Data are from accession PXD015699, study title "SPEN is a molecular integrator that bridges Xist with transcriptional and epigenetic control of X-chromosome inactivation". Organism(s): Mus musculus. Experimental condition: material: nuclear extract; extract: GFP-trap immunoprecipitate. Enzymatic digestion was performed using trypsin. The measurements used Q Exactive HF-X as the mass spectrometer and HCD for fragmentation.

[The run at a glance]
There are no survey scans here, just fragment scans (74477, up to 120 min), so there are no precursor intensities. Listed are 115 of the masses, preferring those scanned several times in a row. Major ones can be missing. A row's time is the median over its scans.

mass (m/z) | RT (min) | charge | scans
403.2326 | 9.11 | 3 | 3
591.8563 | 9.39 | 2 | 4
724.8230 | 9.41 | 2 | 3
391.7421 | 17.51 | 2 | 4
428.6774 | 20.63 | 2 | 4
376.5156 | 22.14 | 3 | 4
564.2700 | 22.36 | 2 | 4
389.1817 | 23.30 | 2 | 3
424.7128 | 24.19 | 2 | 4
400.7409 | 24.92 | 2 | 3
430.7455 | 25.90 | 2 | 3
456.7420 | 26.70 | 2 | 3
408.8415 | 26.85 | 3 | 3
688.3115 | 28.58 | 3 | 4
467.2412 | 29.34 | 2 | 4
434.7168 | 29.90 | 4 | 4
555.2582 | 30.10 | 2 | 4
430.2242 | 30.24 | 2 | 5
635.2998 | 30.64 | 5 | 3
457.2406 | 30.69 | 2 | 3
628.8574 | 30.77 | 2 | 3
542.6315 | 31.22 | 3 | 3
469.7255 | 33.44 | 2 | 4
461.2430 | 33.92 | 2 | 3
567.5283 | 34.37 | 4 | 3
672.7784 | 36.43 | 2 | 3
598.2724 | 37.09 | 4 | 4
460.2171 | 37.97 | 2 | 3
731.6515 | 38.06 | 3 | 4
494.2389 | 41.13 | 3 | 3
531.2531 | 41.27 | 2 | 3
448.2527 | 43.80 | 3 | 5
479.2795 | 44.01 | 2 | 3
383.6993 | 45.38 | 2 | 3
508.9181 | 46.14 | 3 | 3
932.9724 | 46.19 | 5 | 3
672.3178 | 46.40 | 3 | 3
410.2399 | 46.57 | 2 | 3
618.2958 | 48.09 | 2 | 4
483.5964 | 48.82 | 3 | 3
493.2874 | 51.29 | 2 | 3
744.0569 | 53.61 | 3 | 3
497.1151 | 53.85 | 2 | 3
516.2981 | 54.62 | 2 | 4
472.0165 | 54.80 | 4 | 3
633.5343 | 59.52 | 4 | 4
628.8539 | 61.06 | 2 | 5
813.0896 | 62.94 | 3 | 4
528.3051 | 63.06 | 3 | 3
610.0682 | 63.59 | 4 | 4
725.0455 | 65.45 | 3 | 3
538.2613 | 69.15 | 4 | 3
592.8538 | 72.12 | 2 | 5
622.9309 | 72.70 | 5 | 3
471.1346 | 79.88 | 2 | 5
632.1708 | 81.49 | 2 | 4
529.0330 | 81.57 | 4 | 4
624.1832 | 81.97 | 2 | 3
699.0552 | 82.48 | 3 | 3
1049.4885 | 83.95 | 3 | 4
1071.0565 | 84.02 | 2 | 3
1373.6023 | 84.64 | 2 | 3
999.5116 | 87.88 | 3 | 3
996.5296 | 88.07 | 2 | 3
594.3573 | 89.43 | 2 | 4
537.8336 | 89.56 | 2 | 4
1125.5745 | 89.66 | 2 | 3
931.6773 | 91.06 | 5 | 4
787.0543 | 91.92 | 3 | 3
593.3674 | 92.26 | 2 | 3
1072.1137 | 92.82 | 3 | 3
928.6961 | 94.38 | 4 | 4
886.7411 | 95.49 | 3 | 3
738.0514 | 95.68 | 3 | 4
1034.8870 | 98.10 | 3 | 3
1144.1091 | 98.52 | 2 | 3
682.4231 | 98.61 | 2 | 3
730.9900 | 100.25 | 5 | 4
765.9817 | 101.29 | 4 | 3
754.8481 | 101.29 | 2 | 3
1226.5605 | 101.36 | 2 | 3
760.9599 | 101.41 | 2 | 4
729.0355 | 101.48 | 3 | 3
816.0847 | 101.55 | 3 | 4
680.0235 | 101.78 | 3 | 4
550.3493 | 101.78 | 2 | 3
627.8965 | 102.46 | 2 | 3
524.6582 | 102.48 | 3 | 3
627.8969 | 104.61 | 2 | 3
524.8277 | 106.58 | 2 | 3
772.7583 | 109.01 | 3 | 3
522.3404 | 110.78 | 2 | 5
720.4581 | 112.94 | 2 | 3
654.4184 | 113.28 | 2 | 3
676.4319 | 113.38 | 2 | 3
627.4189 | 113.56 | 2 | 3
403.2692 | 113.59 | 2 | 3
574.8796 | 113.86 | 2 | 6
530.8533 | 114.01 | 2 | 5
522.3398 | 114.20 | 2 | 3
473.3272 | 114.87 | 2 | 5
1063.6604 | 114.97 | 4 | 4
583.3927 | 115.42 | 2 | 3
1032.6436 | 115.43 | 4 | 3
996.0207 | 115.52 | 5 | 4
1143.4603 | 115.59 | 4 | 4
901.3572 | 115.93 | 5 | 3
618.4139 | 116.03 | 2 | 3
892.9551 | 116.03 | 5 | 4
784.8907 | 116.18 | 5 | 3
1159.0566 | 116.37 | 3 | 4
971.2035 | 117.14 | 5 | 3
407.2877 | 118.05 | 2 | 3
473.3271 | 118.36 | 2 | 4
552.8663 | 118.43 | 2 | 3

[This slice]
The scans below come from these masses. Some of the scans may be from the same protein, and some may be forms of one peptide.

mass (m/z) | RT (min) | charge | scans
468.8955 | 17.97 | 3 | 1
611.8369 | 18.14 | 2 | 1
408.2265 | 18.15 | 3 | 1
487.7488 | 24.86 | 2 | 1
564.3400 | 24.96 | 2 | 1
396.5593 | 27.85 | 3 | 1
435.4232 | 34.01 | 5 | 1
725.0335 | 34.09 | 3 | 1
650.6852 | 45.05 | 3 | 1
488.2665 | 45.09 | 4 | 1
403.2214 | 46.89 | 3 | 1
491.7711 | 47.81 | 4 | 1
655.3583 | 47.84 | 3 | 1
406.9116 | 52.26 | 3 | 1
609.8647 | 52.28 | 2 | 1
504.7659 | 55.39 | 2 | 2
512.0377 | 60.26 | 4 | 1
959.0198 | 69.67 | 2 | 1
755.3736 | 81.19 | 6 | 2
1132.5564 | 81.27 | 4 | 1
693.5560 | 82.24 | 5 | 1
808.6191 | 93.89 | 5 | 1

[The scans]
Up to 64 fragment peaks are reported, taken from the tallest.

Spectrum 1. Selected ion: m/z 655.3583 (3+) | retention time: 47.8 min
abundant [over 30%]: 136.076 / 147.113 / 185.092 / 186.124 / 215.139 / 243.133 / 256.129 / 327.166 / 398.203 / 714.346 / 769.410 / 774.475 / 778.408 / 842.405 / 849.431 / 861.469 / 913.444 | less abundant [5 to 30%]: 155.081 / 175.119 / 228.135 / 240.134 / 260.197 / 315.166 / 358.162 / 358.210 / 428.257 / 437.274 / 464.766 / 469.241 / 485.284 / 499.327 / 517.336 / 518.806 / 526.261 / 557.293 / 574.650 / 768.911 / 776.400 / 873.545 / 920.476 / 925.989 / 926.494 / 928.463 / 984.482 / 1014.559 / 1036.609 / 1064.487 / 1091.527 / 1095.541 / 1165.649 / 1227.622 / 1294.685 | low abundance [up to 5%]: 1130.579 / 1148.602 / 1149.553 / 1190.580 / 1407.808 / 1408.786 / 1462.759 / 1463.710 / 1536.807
Leading candidate: LEGKELEEYVEKEKLK 0.99
Protein: Cleavage and polyadenylation specificity factor subunit 2 (Cpsf2, O35218)
Peak labels: 136.076 (imm(Y)), 147.113 (y1), 186.124 (int(GK)), 215.139 (a2), 243.133 (b2), 260.197 (y2), 315.166 (int(EGK)), 428.257 (b4), 437.274 (y7^2), 499.327 (y4-H2O), 517.336 (y4), 518.806 (y8^2), 557.293 (b5), 574.650 (y14^3), 768.911 (y12^2), 769.410 (y12^2 isotope), 774.475 (y6), 861.469 (y14^2), 873.545 (y7), 925.989 (y15^2), 926.494 (y15^2 isotope), 928.463 (b8), 1036.609 (y8), 1091.527 (b9), 1165.649 (y9), 1294.685 (y10), 1536.807 (y12)

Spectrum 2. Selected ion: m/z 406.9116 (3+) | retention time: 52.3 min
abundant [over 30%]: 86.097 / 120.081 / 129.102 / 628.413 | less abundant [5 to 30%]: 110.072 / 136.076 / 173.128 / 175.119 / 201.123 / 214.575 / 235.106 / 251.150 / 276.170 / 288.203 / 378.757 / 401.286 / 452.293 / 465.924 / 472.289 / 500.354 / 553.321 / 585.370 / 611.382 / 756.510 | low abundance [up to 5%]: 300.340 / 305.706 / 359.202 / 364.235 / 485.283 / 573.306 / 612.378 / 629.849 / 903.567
Leading candidate: LSDFKQVLLR 0.99
Protein: Cleavage and polyadenylation specificity factor subunit 2 (Cpsf2, O35218)
Peak labels: 86.097 (imm(L/I)), 120.081 (imm(F)), 173.128 (a2), 175.119 (y1), 201.123 (b2), 276.170 (int(FK)), 288.203 (y2), 378.757 (y6^2), 401.286 (y3), 452.293 (y7^2), 500.354 (y4), 553.321 (y9^2), 573.306 (b5-H2O), 611.382 (y5-NH3), 628.413 (y5), 756.510 (y6), 903.567 (y7)

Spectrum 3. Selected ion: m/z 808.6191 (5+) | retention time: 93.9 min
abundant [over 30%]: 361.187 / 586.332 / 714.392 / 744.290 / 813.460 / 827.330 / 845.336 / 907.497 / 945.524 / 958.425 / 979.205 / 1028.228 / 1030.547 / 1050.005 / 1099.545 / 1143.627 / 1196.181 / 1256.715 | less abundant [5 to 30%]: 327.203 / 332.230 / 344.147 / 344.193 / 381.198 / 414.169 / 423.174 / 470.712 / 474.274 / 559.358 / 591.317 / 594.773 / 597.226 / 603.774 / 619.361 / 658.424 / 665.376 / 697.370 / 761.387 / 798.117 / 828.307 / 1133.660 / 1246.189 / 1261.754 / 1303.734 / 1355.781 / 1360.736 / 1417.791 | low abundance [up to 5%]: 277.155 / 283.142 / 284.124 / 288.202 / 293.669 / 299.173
Leading candidate: HNTEDFTLFTLDDVDAAFDKIQQLKFSQIVNLKGK 0.90
Protein: Cleavage and polyadenylation specificity factor subunit 2 (Cpsf2, O35218)
Peak labels: 327.203 (int(IVN)), 332.230 (y3), 344.147 (int(LDD)), 414.169 (b7-H2O^2), 423.174 (b7^2), 470.712 (b8-H2O^2), 559.358 (y5), 594.773 (b10-H2O^2), 597.226 (b5), 603.774 (b10^2), 658.424 (y6), 744.290 (b6), 827.330 (b7-H2O), 828.307 (b7-NH3), 845.336 (b7), 907.497 (y24^3), 958.425 (b8), 1133.660 (y10), 1196.181 (y21^2), 1261.754 (y11), 1360.736 (y24^2)

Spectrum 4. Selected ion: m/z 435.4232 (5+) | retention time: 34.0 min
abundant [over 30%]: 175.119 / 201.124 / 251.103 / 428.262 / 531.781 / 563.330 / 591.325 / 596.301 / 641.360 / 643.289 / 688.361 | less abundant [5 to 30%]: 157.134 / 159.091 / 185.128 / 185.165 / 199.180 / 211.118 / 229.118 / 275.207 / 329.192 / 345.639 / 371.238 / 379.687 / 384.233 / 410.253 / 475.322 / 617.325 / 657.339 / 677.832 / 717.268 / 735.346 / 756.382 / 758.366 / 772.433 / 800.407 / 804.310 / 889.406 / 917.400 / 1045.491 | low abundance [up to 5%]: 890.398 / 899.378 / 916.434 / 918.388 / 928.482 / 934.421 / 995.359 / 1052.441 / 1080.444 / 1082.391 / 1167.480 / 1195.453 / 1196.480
Leading candidate: ARVTYIDYEGRSDGDSIKK 0.90
Protein: Cleavage and polyadenylation specificity factor subunit 2 (Cpsf2, O35218)
Peak labels: 211.118 (b2-NH3), 275.207 (y2), 410.253 (b4-H2O), 428.262 (b4), 475.322 (y4), 531.781 (y10^2), 563.330 (a5), 591.325 (b5), 596.301 (y11^2), 677.832 (y12^2), 735.346 (y13^2)

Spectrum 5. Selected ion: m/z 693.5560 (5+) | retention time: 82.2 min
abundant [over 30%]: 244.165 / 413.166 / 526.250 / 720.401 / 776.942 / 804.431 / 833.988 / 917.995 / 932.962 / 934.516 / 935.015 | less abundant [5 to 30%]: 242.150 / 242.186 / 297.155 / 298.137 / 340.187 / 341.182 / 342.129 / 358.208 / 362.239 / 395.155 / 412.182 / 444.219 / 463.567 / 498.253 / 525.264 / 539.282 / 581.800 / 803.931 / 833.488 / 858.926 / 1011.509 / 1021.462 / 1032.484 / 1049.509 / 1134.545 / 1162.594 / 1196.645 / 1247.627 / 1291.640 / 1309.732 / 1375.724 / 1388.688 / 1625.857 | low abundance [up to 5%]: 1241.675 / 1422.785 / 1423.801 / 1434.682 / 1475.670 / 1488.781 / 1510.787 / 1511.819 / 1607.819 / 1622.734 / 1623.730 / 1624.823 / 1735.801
Leading candidate: IKWDEYGEIIKPEDFLVPELQATEEEKSK 0.90
Protein: Cleavage and polyadenylation specificity factor subunit 2 (Cpsf2, O35218)
Peak labels: 242.186 (b2), 340.187 (int(PEL)), 342.129 (int(PED)), 362.239 (y3), 463.567 (y12^3), 525.264 (y9^2), 539.282 (int(PELQA)), 581.800 (y10^2), 858.926 (b14^2), 1021.462 (b8), 1032.484 (y9-NH3), 1049.509 (y9), 1134.545 (b9), 1162.594 (y10), 1247.627 (b10), 1291.640 (y11), 1375.724 (b11), 1388.688 (y12)

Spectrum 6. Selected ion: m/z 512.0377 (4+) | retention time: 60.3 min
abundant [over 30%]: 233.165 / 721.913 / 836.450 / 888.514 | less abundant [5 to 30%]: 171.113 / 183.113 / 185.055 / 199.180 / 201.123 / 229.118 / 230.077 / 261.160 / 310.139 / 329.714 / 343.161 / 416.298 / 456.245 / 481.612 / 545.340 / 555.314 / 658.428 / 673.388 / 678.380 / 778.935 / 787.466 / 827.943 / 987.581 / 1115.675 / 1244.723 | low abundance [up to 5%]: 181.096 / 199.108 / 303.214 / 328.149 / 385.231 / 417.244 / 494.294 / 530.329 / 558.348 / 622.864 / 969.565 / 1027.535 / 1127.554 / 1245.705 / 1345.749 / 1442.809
Leading candidate: FLIDNPTEKVTEIELRK 0.99
Protein: Cleavage and polyadenylation specificity factor subunit 2 (Cpsf2, O35218)
Peak labels: 171.113 (int(PT-CO)), 181.096 (int(PT-H2O)), 183.113 (int(VT-H2O)), 199.108 (int(PT)), 201.123 (int(VT)), 229.118 (int(ID)), 230.077 (int(DN)), 233.165 (a2), 261.160 (b2), 303.214 (y2), 310.139 (int(PTE-H2O)), 328.149 (int(PTE)), 329.714 (y5^2), 343.161 (int(IDN)), 385.231 (y6-H2O^2), 416.298 (y3), 456.245 (int(LIDN)), 481.612 (y12^3), 494.294 (y8^2), 545.340 (y4), 555.314 (int(PTEKV)), 622.864 (y10^2), 658.428 (y5), 673.388 (y11^2), 721.913 (y12^2), 778.935 (y13^2), 787.466 (y6), 836.450 (y14^2), 888.514 (y7), 969.565 (y8-H2O), 987.581 (y8), 1115.675 (y9), 1244.723 (y10), 1442.809 (y12)

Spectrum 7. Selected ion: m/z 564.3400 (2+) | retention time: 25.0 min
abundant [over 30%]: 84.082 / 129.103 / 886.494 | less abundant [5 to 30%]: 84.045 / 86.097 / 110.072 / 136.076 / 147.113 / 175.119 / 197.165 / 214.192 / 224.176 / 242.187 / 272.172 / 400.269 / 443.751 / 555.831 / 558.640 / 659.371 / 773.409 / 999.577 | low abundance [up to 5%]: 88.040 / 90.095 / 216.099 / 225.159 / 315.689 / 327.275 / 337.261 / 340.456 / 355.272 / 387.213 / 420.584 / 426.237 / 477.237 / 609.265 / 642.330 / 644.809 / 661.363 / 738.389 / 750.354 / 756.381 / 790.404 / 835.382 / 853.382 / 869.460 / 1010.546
Leading candidate: KIINQMKPR 0.99
Protein: Cleavage and polyadenylation specificity factor subunit 2 (Cpsf2, O35218)
Peak labels: 84.045 (imm(Q-NH3)), 84.082 (imm(K-NH3)), 86.097 (imm(L/I)), 175.119 (y1), 214.192 (a2), 224.176 (b2-H2O), 225.159 (b2-NH3), 242.187 (b2), 272.172 (y2), 327.275 (a3), 337.261 (b3-H2O), 355.272 (b3), 387.213 (y6^2), 400.269 (y3), 443.751 (y7^2), 555.831 (precursor-NH3^2), 659.371 (y5), 756.381 (y6-NH3), 773.409 (y6), 869.460 (y7-NH3), 886.494 (y7), 999.577 (y8)

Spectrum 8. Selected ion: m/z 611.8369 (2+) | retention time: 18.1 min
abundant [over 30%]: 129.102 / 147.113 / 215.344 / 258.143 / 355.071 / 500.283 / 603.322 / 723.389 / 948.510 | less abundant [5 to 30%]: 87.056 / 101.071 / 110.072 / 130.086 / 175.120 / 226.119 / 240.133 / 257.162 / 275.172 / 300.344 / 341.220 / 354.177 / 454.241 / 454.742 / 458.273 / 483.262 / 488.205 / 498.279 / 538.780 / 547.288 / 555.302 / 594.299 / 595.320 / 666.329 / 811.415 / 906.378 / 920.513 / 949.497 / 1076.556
Leading candidate: AGNVRGPAPQQK 0.90
Protein: Cyclin-A2 (Ccna2, P51943)
Peak labels: 87.056 (imm(N)), 101.071 (a2), 129.102 (y1-H2O), 130.086 (y1-NH3), 147.113 (y1), 226.119 (int(PQ)), 257.162 (y2-H2O), 258.143 (y2-NH3), 275.172 (y2), 354.177 (int(PQQ)), 483.262 (y4-NH3), 498.279 (b5), 500.283 (y4), 538.780 (b11^2), 555.302 (b6), 603.322 (precursor-NH3^2), 723.389 (b8), 948.510 (b10), 1076.556 (b11)

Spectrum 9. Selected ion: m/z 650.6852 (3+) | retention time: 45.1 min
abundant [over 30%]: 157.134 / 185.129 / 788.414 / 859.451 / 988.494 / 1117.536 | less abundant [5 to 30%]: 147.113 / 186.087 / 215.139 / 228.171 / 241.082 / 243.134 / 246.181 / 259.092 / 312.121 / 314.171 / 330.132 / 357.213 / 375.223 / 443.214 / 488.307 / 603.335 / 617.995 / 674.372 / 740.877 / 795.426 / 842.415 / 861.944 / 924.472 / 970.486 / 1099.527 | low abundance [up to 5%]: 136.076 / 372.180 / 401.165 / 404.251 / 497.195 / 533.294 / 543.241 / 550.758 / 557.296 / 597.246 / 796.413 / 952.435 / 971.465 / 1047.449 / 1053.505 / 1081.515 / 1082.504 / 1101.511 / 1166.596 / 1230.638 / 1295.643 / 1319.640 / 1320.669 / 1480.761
Leading candidate: VKLEGKELEEYVEKEK 0.90
Protein: Cleavage and polyadenylation specificity factor subunit 2 (Cpsf2, O35218)
Peak labels: 136.076 (imm(Y)), 147.113 (y1), 228.171 (b2), 404.251 (y3), 533.294 (y4), 740.877 (y12^2), 795.426 (y6), 861.944 (y14^2), 924.472 (y7), 1053.505 (y8), 1166.596 (y9), 1295.643 (y10), 1480.761 (y12)

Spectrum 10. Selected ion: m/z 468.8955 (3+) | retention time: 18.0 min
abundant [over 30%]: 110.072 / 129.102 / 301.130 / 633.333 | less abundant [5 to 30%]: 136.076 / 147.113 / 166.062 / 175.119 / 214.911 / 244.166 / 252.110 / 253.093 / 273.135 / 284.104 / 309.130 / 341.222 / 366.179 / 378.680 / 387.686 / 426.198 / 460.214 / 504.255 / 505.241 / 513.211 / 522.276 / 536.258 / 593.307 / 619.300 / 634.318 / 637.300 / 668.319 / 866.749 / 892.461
Leading candidate: HDLM[+15.9949]MKGEGSRK 0.98
Protein: Cleavage and polyadenylation specificity factor subunit 2 (Cpsf2, O35218)
Peak labels: 110.072 (imm(H)), 129.102 (y1-H2O), 147.113 (y1), 253.093 (b2), 366.179 (b3), 513.211 (b4), 633.333 (y6), 634.318 (y11^2), 892.461 (y8)

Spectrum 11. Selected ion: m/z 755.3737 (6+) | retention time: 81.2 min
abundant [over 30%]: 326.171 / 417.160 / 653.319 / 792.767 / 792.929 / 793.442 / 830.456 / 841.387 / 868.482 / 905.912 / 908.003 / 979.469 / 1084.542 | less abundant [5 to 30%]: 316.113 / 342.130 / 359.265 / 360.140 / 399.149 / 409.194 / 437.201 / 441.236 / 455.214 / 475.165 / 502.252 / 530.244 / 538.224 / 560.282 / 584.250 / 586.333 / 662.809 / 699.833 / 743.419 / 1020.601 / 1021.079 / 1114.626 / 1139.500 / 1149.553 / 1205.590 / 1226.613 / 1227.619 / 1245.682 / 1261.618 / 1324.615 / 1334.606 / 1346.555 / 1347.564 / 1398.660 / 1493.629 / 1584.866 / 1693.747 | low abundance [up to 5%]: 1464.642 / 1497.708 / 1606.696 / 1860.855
Leading candidate: SLFGEDEKELGEETEIIPTLEPLPPHEVPGHQSVFMNEPR 0.60 or another sequence or form 0.40
Protein: Cleavage and polyadenylation specificity factor subunit 2 (Cpsf2, O35218), if the peptide is right
Peak labels: 316.113 (int(GEE)), 326.171 (int(EVP)), 342.130 (int(EET-H2O)), 360.140 (int(EET)), 417.160 (int(GEET)), 441.236 (int(PTLE)), 560.282 (int(PPHEV)), 653.319 (y17^3), 699.833 (y12^2), 979.469 (y8), 1084.542 (y19^2), 1334.606 (b12), 1398.660 (y12), 1693.747 (b15)

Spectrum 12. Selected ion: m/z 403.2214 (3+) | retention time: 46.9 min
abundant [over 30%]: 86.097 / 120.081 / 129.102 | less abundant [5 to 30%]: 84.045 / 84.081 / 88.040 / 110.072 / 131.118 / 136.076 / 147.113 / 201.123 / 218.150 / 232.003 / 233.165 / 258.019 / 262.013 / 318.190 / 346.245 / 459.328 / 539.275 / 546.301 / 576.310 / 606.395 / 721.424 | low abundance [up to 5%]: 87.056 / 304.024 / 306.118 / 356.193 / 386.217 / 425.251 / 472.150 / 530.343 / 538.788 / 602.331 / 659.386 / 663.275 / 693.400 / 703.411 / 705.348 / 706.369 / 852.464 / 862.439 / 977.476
Leading candidate: LQNMDFLKAK 0.99
Protein: HAUS augmin-like complex subunit 1 (Haus1, Q8BHX1)
Peak labels: 84.045 (imm(Q-NH3)), 84.081 (imm(K-NH3)), 86.097 (imm(L/I)), 87.056 (imm(N)), 88.040 (imm(D)), 120.081 (imm(F)), 129.102 (y1-H2O), 147.113 (y1), 201.123 (y2-NH3), 218.150 (y2), 346.245 (y3), 356.193 (b3), 459.328 (y4), 539.275 (y9-NH3^2), 606.395 (y5), 703.411 (y6-H2O), 721.424 (y6), 852.464 (y7)

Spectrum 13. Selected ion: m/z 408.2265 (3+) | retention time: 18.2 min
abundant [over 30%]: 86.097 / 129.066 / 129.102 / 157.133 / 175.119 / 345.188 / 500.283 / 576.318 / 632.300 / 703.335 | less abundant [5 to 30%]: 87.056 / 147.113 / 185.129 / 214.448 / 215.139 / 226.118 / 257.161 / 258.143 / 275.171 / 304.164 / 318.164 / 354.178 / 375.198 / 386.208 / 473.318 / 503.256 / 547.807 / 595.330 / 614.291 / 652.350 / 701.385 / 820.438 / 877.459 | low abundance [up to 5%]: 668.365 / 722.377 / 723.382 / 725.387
Same neutral mass as scan 8, in a different charge state and at about the same time. Shared peaks include that scan's b8, y1, y2 and y4.
Leading candidate: AGNVRGPAPQQK 0.99
Protein: Cyclin-A2 (Ccna2, P51943)
Peak labels: 87.056 (imm(N)), 129.066 (b2), 129.102 (y1-H2O), 147.113 (y1), 226.118 (int(GPA)), 257.161 (y2-H2O), 258.143 (y2-NH3), 275.171 (y2), 318.164 (b7-NH3^2), 354.178 (int(PQQ)), 386.208 (y3-NH3), 500.283 (y4), 547.807 (y10^2), 576.318 (y11^2), 652.350 (b7), 668.365 (y6), 723.382 (b8), 725.387 (y7), 820.438 (b9)

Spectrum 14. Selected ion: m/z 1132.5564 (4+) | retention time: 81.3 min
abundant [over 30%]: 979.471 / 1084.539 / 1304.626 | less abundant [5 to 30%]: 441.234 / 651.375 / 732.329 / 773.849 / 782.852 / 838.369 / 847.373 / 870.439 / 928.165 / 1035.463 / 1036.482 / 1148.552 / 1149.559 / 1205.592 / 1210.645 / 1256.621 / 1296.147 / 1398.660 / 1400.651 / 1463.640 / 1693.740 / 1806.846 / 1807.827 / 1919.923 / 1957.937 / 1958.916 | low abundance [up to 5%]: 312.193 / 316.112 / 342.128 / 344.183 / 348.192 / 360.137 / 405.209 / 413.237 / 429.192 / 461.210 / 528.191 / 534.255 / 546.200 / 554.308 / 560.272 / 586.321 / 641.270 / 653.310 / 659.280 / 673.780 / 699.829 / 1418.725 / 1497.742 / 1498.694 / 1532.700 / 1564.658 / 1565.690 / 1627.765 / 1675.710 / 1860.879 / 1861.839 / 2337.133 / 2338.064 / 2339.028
Leading candidate: SLFGEDEKELGEETEIIPTLEPLPPHEVPGHQSVFMNEPR 0.90
Protein: Cleavage and polyadenylation specificity factor subunit 2 (Cpsf2, O35218)
Peak labels: 312.193 (int(IPT)), 316.112 (int(GEE)), 342.128 (int(EET-H2O)), 344.183 (int(TEI)), 348.192 (b3), 360.137 (int(EET)), 405.209 (b4), 441.234 (int(PTLE)), 461.210 (int(PPHE)), 534.255 (b5), 651.375 (int(PTLEPL)), 653.310 (y17^3), 699.829 (y12^2), 732.329 (b13^2), 773.849 (b14-H2O^2), 782.852 (b14^2), 838.369 (b15-H2O^2), 847.373 (b15^2), 979.471 (y8), 1035.463 (b9), 1084.539 (y19^2), 1148.552 (b10), 1149.559 (b10 isotope), 1296.147 (y23-NH3^2), 1398.660 (y12), 1463.640 (b13), 1497.742 (y13), 1675.710 (b15-H2O), 1693.740 (b15), 1806.846 (b16), 1860.879 (y16), 1919.923 (b17), 1957.937 (y17)

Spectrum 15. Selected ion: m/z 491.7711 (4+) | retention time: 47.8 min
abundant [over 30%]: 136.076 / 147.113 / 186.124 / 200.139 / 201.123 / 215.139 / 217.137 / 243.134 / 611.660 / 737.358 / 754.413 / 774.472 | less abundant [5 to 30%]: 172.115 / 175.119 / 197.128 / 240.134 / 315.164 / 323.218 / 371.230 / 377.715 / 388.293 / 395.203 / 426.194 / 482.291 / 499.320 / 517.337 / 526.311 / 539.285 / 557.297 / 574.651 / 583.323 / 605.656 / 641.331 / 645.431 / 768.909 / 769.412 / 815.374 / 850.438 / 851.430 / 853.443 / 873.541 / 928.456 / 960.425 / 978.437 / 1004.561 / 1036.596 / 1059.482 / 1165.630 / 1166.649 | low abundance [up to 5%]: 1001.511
Same neutral mass as scan 1, in a different charge state and at about the same time. The peaks in common include scan 1's y1, y4, y6, y7, y8, y9, y12^2 and y14^3.
Leading candidate: LEGKELEEYVEKEKLK 0.99
Protein: Cleavage and polyadenylation specificity factor subunit 2 (Cpsf2, O35218)
Peak labels: 136.076 (imm(Y)), 147.113 (y1), 186.124 (int(GK)), 215.139 (a2), 243.134 (b2), 315.164 (int(EGK)), 323.218 (y5^2), 371.230 (int(KEL)), 388.293 (y3), 499.320 (y4-H2O), 517.337 (y4), 539.285 (b5-H2O), 557.297 (b5), 574.651 (y14^3), 583.323 (y9^2), 645.431 (y5), 768.909 (y12^2), 769.412 (y12^2 isotope), 774.472 (y6), 873.541 (y7), 928.456 (b8), 1036.596 (y8), 1165.630 (y9)

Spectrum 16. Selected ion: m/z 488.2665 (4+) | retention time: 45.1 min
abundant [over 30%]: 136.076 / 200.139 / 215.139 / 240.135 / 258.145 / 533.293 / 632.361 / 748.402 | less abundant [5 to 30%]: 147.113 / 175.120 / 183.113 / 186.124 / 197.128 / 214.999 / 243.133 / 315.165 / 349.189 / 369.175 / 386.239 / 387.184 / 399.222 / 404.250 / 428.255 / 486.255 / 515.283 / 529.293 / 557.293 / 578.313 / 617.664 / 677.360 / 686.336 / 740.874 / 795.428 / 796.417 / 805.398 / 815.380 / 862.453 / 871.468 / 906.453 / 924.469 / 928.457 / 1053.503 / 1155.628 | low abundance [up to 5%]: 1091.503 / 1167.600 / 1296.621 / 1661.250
The same neutral mass as scan 9, in a different charge state and at about the same time. Recurring here: that scan's y1, y3, y4, y6, y7, y8 and y12^2.
Leading candidate: VKLEGKELEEYVEKEK 0.99
Protein: Cleavage and polyadenylation specificity factor subunit 2 (Cpsf2, O35218)
Peak labels: 136.076 (imm(Y)), 147.113 (y1), 186.124 (int(GK)), 215.139 (int(LE-CO)), 243.133 (int(LE)), 258.145 (y2-H2O), 315.165 (int(EGK)), 369.175 (int(EKE-H2O)), 386.239 (y3-H2O), 387.184 (int(EKE)), 404.250 (y3), 486.255 (int(VEKE)), 515.283 (y4-H2O), 533.293 (y4), 578.313 (b10^2), 617.664 (y15^3), 632.361 (y5), 740.874 (y12^2), 795.428 (y6), 805.398 (y13^2), 906.453 (y7-H2O), 924.469 (y7), 1053.503 (y8), 1155.628 (b10)

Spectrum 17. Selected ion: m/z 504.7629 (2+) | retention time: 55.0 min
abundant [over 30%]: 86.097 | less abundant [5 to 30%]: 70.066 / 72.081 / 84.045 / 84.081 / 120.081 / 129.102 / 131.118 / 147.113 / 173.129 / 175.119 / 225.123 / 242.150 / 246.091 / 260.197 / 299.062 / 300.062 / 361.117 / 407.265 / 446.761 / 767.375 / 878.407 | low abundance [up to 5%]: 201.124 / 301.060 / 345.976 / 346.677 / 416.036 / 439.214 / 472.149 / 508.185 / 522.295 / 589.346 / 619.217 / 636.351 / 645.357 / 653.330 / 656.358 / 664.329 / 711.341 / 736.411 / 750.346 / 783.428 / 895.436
Compared with scan 12, this peptide measures about 199.13 Da lighter. Recurring here: scan 12's y1. Moved by the same mass: scan 12's y4 to 260.197 (y2 here), y5 to 407.265 (y3 here), y6 to 522.295 (y4 here), y7 to 653.330 (y5 here).
Leading candidate: LQNMDFLK 0.99
Protein: HAUS augmin-like complex subunit 1 (Haus1, Q8BHX1)
Peak labels: 84.045 (imm(Q-NH3)), 84.081 (imm(K-NH3)), 86.097 (imm(L/I)), 120.081 (imm(F)), 129.102 (y1-H2O), 147.113 (y1), 225.123 (b2-NH3), 242.150 (b2), 246.091 (int(NM)), 260.197 (y2), 361.117 (int(NMD)), 407.265 (y3), 439.214 (y7-H2O^2), 508.185 (int(NMDF)), 522.295 (y4), 653.330 (y5), 750.346 (y6-NH3), 767.375 (y6), 878.407 (y7-NH3), 895.436 (y7)

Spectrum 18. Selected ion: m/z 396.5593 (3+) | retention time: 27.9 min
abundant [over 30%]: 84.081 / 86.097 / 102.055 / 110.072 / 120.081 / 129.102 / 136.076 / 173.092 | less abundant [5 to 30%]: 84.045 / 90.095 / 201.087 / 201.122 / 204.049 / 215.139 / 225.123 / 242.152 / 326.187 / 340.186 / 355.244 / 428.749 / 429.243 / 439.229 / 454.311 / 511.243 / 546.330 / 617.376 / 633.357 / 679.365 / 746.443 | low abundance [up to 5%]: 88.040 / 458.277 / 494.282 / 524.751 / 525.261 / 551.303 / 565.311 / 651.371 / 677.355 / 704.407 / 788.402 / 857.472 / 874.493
Leading candidate: AELQLSAEKAK 0.90
Protein: HAUS augmin-like complex subunit 1 (Haus1, Q8BHX1)
Peak labels: 84.045 (imm(E-H2O)), 84.081 (imm(K-NH3)), 86.097 (imm(L/I)), 102.055 (imm(E)), 129.102 (y1-H2O), 173.092 (a2), 201.087 (b2), 201.122 (y2-NH3), 428.749 (y8-H2O^2), 429.243 (y8-NH3^2), 546.330 (y5), 633.357 (y6), 746.443 (y7), 857.472 (y8-NH3), 874.493 (y8)

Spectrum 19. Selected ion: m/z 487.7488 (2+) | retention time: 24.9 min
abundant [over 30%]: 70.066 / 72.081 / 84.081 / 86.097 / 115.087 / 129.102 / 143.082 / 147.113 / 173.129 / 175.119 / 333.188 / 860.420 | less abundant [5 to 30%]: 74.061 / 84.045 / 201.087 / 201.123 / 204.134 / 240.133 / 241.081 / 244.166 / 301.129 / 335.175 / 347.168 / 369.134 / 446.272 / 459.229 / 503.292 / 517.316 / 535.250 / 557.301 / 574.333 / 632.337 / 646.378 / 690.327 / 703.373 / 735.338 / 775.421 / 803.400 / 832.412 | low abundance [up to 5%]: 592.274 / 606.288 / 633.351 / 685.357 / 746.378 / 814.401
Leading candidate: AAEEQLSAR 0.99
Protein: HAUS augmin-like complex subunit 1 (Haus1, Q8BHX1)
Peak labels: 84.045 (imm(E-H2O)), 86.097 (imm(L/I)), 115.087 (a2), 143.082 (b2), 175.119 (y1), 333.188 (y3), 446.272 (y4), 557.301 (y5-NH3), 574.333 (y5), 685.357 (y6-H2O), 703.373 (y6), 814.401 (y7-H2O), 832.412 (y7)

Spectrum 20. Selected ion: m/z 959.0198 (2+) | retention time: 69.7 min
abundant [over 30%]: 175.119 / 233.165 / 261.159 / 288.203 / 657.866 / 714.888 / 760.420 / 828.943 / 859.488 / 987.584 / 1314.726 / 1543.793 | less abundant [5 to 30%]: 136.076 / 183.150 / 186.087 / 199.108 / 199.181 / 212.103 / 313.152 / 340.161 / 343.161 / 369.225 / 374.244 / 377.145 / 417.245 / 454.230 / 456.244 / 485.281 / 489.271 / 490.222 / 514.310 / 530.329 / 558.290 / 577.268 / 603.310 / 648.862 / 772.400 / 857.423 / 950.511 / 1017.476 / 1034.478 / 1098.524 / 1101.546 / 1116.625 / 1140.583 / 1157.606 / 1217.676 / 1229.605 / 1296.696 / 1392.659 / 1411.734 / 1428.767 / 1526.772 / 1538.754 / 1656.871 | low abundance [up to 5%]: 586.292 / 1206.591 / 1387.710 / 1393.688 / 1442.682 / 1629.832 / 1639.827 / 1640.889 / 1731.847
Against scan 6, the neutral mass is about 128.10 Da lighter. Recurring here: scan 6's b2. Shifted by that mass: that scan's y2 to 175.119 (y1 here), y3 to 288.203 (y2 here), y4 to 417.245 (y3 here), y5 to 530.329 (y4 here), y7 to 760.420 (y6 here).
Leading candidate: FLIDNPTEKVTEIELR 0.99
Protein: Cleavage and polyadenylation specificity factor subunit 2 (Cpsf2, O35218)
Peak labels: 175.119 (y1), 199.108 (int(PT)), 212.103 (int(NP)), 233.165 (a2), 261.159 (b2), 288.203 (y2), 313.152 (int(NPT)), 343.161 (int(IDN)), 374.244 (b3), 417.245 (y3), 456.244 (int(LIDN)), 489.271 (b4), 530.329 (y4), 586.292 (b5-NH3), 603.310 (b5), 648.862 (y11-H2O^2), 657.866 (y11^2), 714.888 (y12^2), 760.420 (y6), 772.400 (y13^2), 828.943 (y14^2), 859.488 (y7), 950.511 (precursor-NH3^2), 987.584 (y8), 1116.625 (y9), 1140.583 (b10-NH3), 1217.676 (y10), 1314.726 (y11), 1387.710 (b12), 1411.734 (y12-NH3), 1428.767 (y12), 1526.772 (y13-NH3), 1543.793 (y13), 1629.832 (b14), 1656.871 (y14)
Probable co-eluting peptide: MIQNQNAAFQPNQYQMLGGPGGYPPR, 3+, precursor 959.79. Ions: 369.225 (y3), 857.423 (y9), 1101.546 (y11), 1229.605 (y12)

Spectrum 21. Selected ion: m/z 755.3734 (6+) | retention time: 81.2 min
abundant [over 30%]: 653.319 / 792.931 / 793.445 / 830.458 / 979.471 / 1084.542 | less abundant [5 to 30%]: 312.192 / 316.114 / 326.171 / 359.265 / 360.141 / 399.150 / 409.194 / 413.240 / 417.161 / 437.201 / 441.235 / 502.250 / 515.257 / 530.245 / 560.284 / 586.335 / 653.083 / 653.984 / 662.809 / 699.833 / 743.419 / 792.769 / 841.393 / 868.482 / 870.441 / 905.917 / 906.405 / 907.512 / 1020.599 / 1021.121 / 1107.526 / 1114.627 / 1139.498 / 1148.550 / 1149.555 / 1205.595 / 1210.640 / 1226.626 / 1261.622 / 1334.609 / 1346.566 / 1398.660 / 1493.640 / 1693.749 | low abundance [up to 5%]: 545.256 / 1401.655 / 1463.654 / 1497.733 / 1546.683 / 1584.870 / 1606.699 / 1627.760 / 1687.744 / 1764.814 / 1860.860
The same neutral mass as scan 14, in a different charge state and at about the same time. Recurring here: scan 14's b13, b15, y8, y12, y12^2, y13, y17^3 and y19^2.
Leading candidate: SLFGEDEKELGEETEIIPTLEPLPPHEVPGHQSVFMNEPR 0.90
Protein: Cleavage and polyadenylation specificity factor subunit 2 (Cpsf2, O35218)
Peak labels: 312.192 (int(IPT)), 316.114 (int(GEE)), 326.171 (int(EVP)), 360.141 (int(EET)), 417.161 (int(GEET)), 441.235 (int(PTLE)), 515.257 (y4), 545.256 (y9-H2O^2), 560.284 (int(PPHEV)), 653.319 (y17^3), 699.833 (y12^2), 979.471 (y8), 1084.542 (y19^2), 1107.526 (y9), 1148.550 (b10), 1149.555 (b10 isotope), 1205.595 (y21^2), 1334.609 (b12), 1398.660 (y12), 1463.654 (b13), 1497.733 (y13), 1546.683 (b14-H2O), 1693.749 (b15)

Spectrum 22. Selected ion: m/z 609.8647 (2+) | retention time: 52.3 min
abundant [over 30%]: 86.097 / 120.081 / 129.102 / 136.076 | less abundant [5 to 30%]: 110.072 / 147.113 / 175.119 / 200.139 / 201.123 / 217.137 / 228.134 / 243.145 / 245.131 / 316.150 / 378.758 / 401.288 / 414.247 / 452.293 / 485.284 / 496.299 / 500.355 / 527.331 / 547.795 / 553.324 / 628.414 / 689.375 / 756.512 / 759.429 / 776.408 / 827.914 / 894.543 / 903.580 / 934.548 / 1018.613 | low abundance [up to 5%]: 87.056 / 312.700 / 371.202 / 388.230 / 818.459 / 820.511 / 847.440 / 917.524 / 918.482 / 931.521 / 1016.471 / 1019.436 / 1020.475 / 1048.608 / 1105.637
The same neutral mass as scan 2, in a different charge state and at about the same time. Recurring here: scan 2's y3, y4, y5, y6, y6^2, y7, y7^2 and y9^2.
Leading candidate: LSDFKQVLLR 0.99
Protein: Cleavage and polyadenylation specificity factor subunit 2 (Cpsf2, O35218)
Peak labels: 86.097 (imm(L/I)), 120.081 (imm(F)), 175.119 (y1), 200.139 (int(QV-CO)), 201.123 (b2), 228.134 (int(QV)), 316.150 (b3), 378.758 (y6^2), 401.288 (y3), 452.293 (y7^2), 500.355 (y4), 553.324 (y9^2), 628.414 (y5), 756.512 (y6), 903.580 (y7), 931.521 (b8), 1018.613 (y8), 1105.637 (y9)

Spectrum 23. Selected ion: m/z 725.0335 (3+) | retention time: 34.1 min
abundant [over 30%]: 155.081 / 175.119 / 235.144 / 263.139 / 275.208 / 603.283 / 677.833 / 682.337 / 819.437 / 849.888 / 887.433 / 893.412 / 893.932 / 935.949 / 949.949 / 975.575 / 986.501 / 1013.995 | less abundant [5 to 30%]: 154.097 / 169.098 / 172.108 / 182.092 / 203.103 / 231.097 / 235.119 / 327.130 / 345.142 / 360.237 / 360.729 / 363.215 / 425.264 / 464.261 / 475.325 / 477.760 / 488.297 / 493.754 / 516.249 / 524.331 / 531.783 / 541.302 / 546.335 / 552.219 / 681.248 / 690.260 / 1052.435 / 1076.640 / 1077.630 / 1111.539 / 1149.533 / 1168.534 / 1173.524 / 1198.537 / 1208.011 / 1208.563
Same neutral mass as scan 4, at another charge and at about the same time. The peaks in common include scan 4's y2, y4, y10^2 and y12^2.
Leading candidate: ARVTYIDYEGRSDGDSIKK 0.90
Protein: Cleavage and polyadenylation specificity factor subunit 2 (Cpsf2, O35218)
Peak labels: 275.208 (y2), 475.325 (y4), 531.783 (y10^2), 677.833 (y12^2), 819.437 (b7), 849.888 (b15^2), 893.412 (b16^2), 949.949 (b17^2), 1013.995 (b18^2), 1111.539 (b9)

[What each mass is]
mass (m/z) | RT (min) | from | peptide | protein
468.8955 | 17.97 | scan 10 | HDLM[+15.9949]MKGEGSRK | Cpsf2
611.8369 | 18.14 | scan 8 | AGNVRGPAPQQK | Ccna2
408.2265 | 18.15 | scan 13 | AGNVRGPAPQQK | Ccna2
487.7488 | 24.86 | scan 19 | AAEEQLSAR | Haus1
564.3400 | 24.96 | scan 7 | KIINQMKPR | Cpsf2
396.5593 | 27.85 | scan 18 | AELQLSAEKAK | Haus1
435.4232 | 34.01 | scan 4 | ARVTYIDYEGRSDGDSIKK | Cpsf2
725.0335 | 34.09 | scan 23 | ARVTYIDYEGRSDGDSIKK | Cpsf2
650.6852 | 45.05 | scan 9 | VKLEGKELEEYVEKEK | Cpsf2
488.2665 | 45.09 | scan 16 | VKLEGKELEEYVEKEK | Cpsf2
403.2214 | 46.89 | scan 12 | LQNMDFLKAK | Haus1
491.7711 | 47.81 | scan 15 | LEGKELEEYVEKEKLK | Cpsf2
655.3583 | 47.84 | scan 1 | LEGKELEEYVEKEKLK | Cpsf2
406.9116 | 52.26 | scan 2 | LSDFKQVLLR | Cpsf2
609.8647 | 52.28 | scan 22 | LSDFKQVLLR | Cpsf2
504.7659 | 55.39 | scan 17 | LQNMDFLK | Haus1
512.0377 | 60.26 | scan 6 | FLIDNPTEKVTEIELRK | Cpsf2
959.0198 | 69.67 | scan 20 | FLIDNPTEKVTEIELR | Cpsf2
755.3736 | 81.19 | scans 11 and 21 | SLFGEDEKELGEETEIIPTLEPLPPHEVPGHQSVFMNEPR | Cpsf2
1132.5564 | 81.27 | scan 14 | SLFGEDEKELGEETEIIPTLEPLPPHEVPGHQSVFMNEPR | Cpsf2
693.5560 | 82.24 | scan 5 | IKWDEYGEIIKPEDFLVPELQATEEEKSK | Cpsf2
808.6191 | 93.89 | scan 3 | HNTEDFTLFTLDDVDAAFDKIQQLKFSQIVNLKGK | Cpsf2

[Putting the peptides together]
- Scans 1, 2, 3, 4, 5, 6, 7, 9, 10, 14, 15, 16, 20, 21, 22 and 23: 11 peptides of Cleavage and polyadenylation specificity factor subunit 2 (Cpsf2, O35218). These scans cover residues 106-140, 367-383, 385-402, 439-450, 471-499, 533-559 and 681-730 of its 782 residues. Scan 11 may belong here too.
- Scans 12, 17, 18 and 19: 4 peptides of HAUS augmin-like complex subunit 1 (Haus1, Q8BHX1). These scans cover residues 164-174, 179-188 and 198-206 of its 278 residues.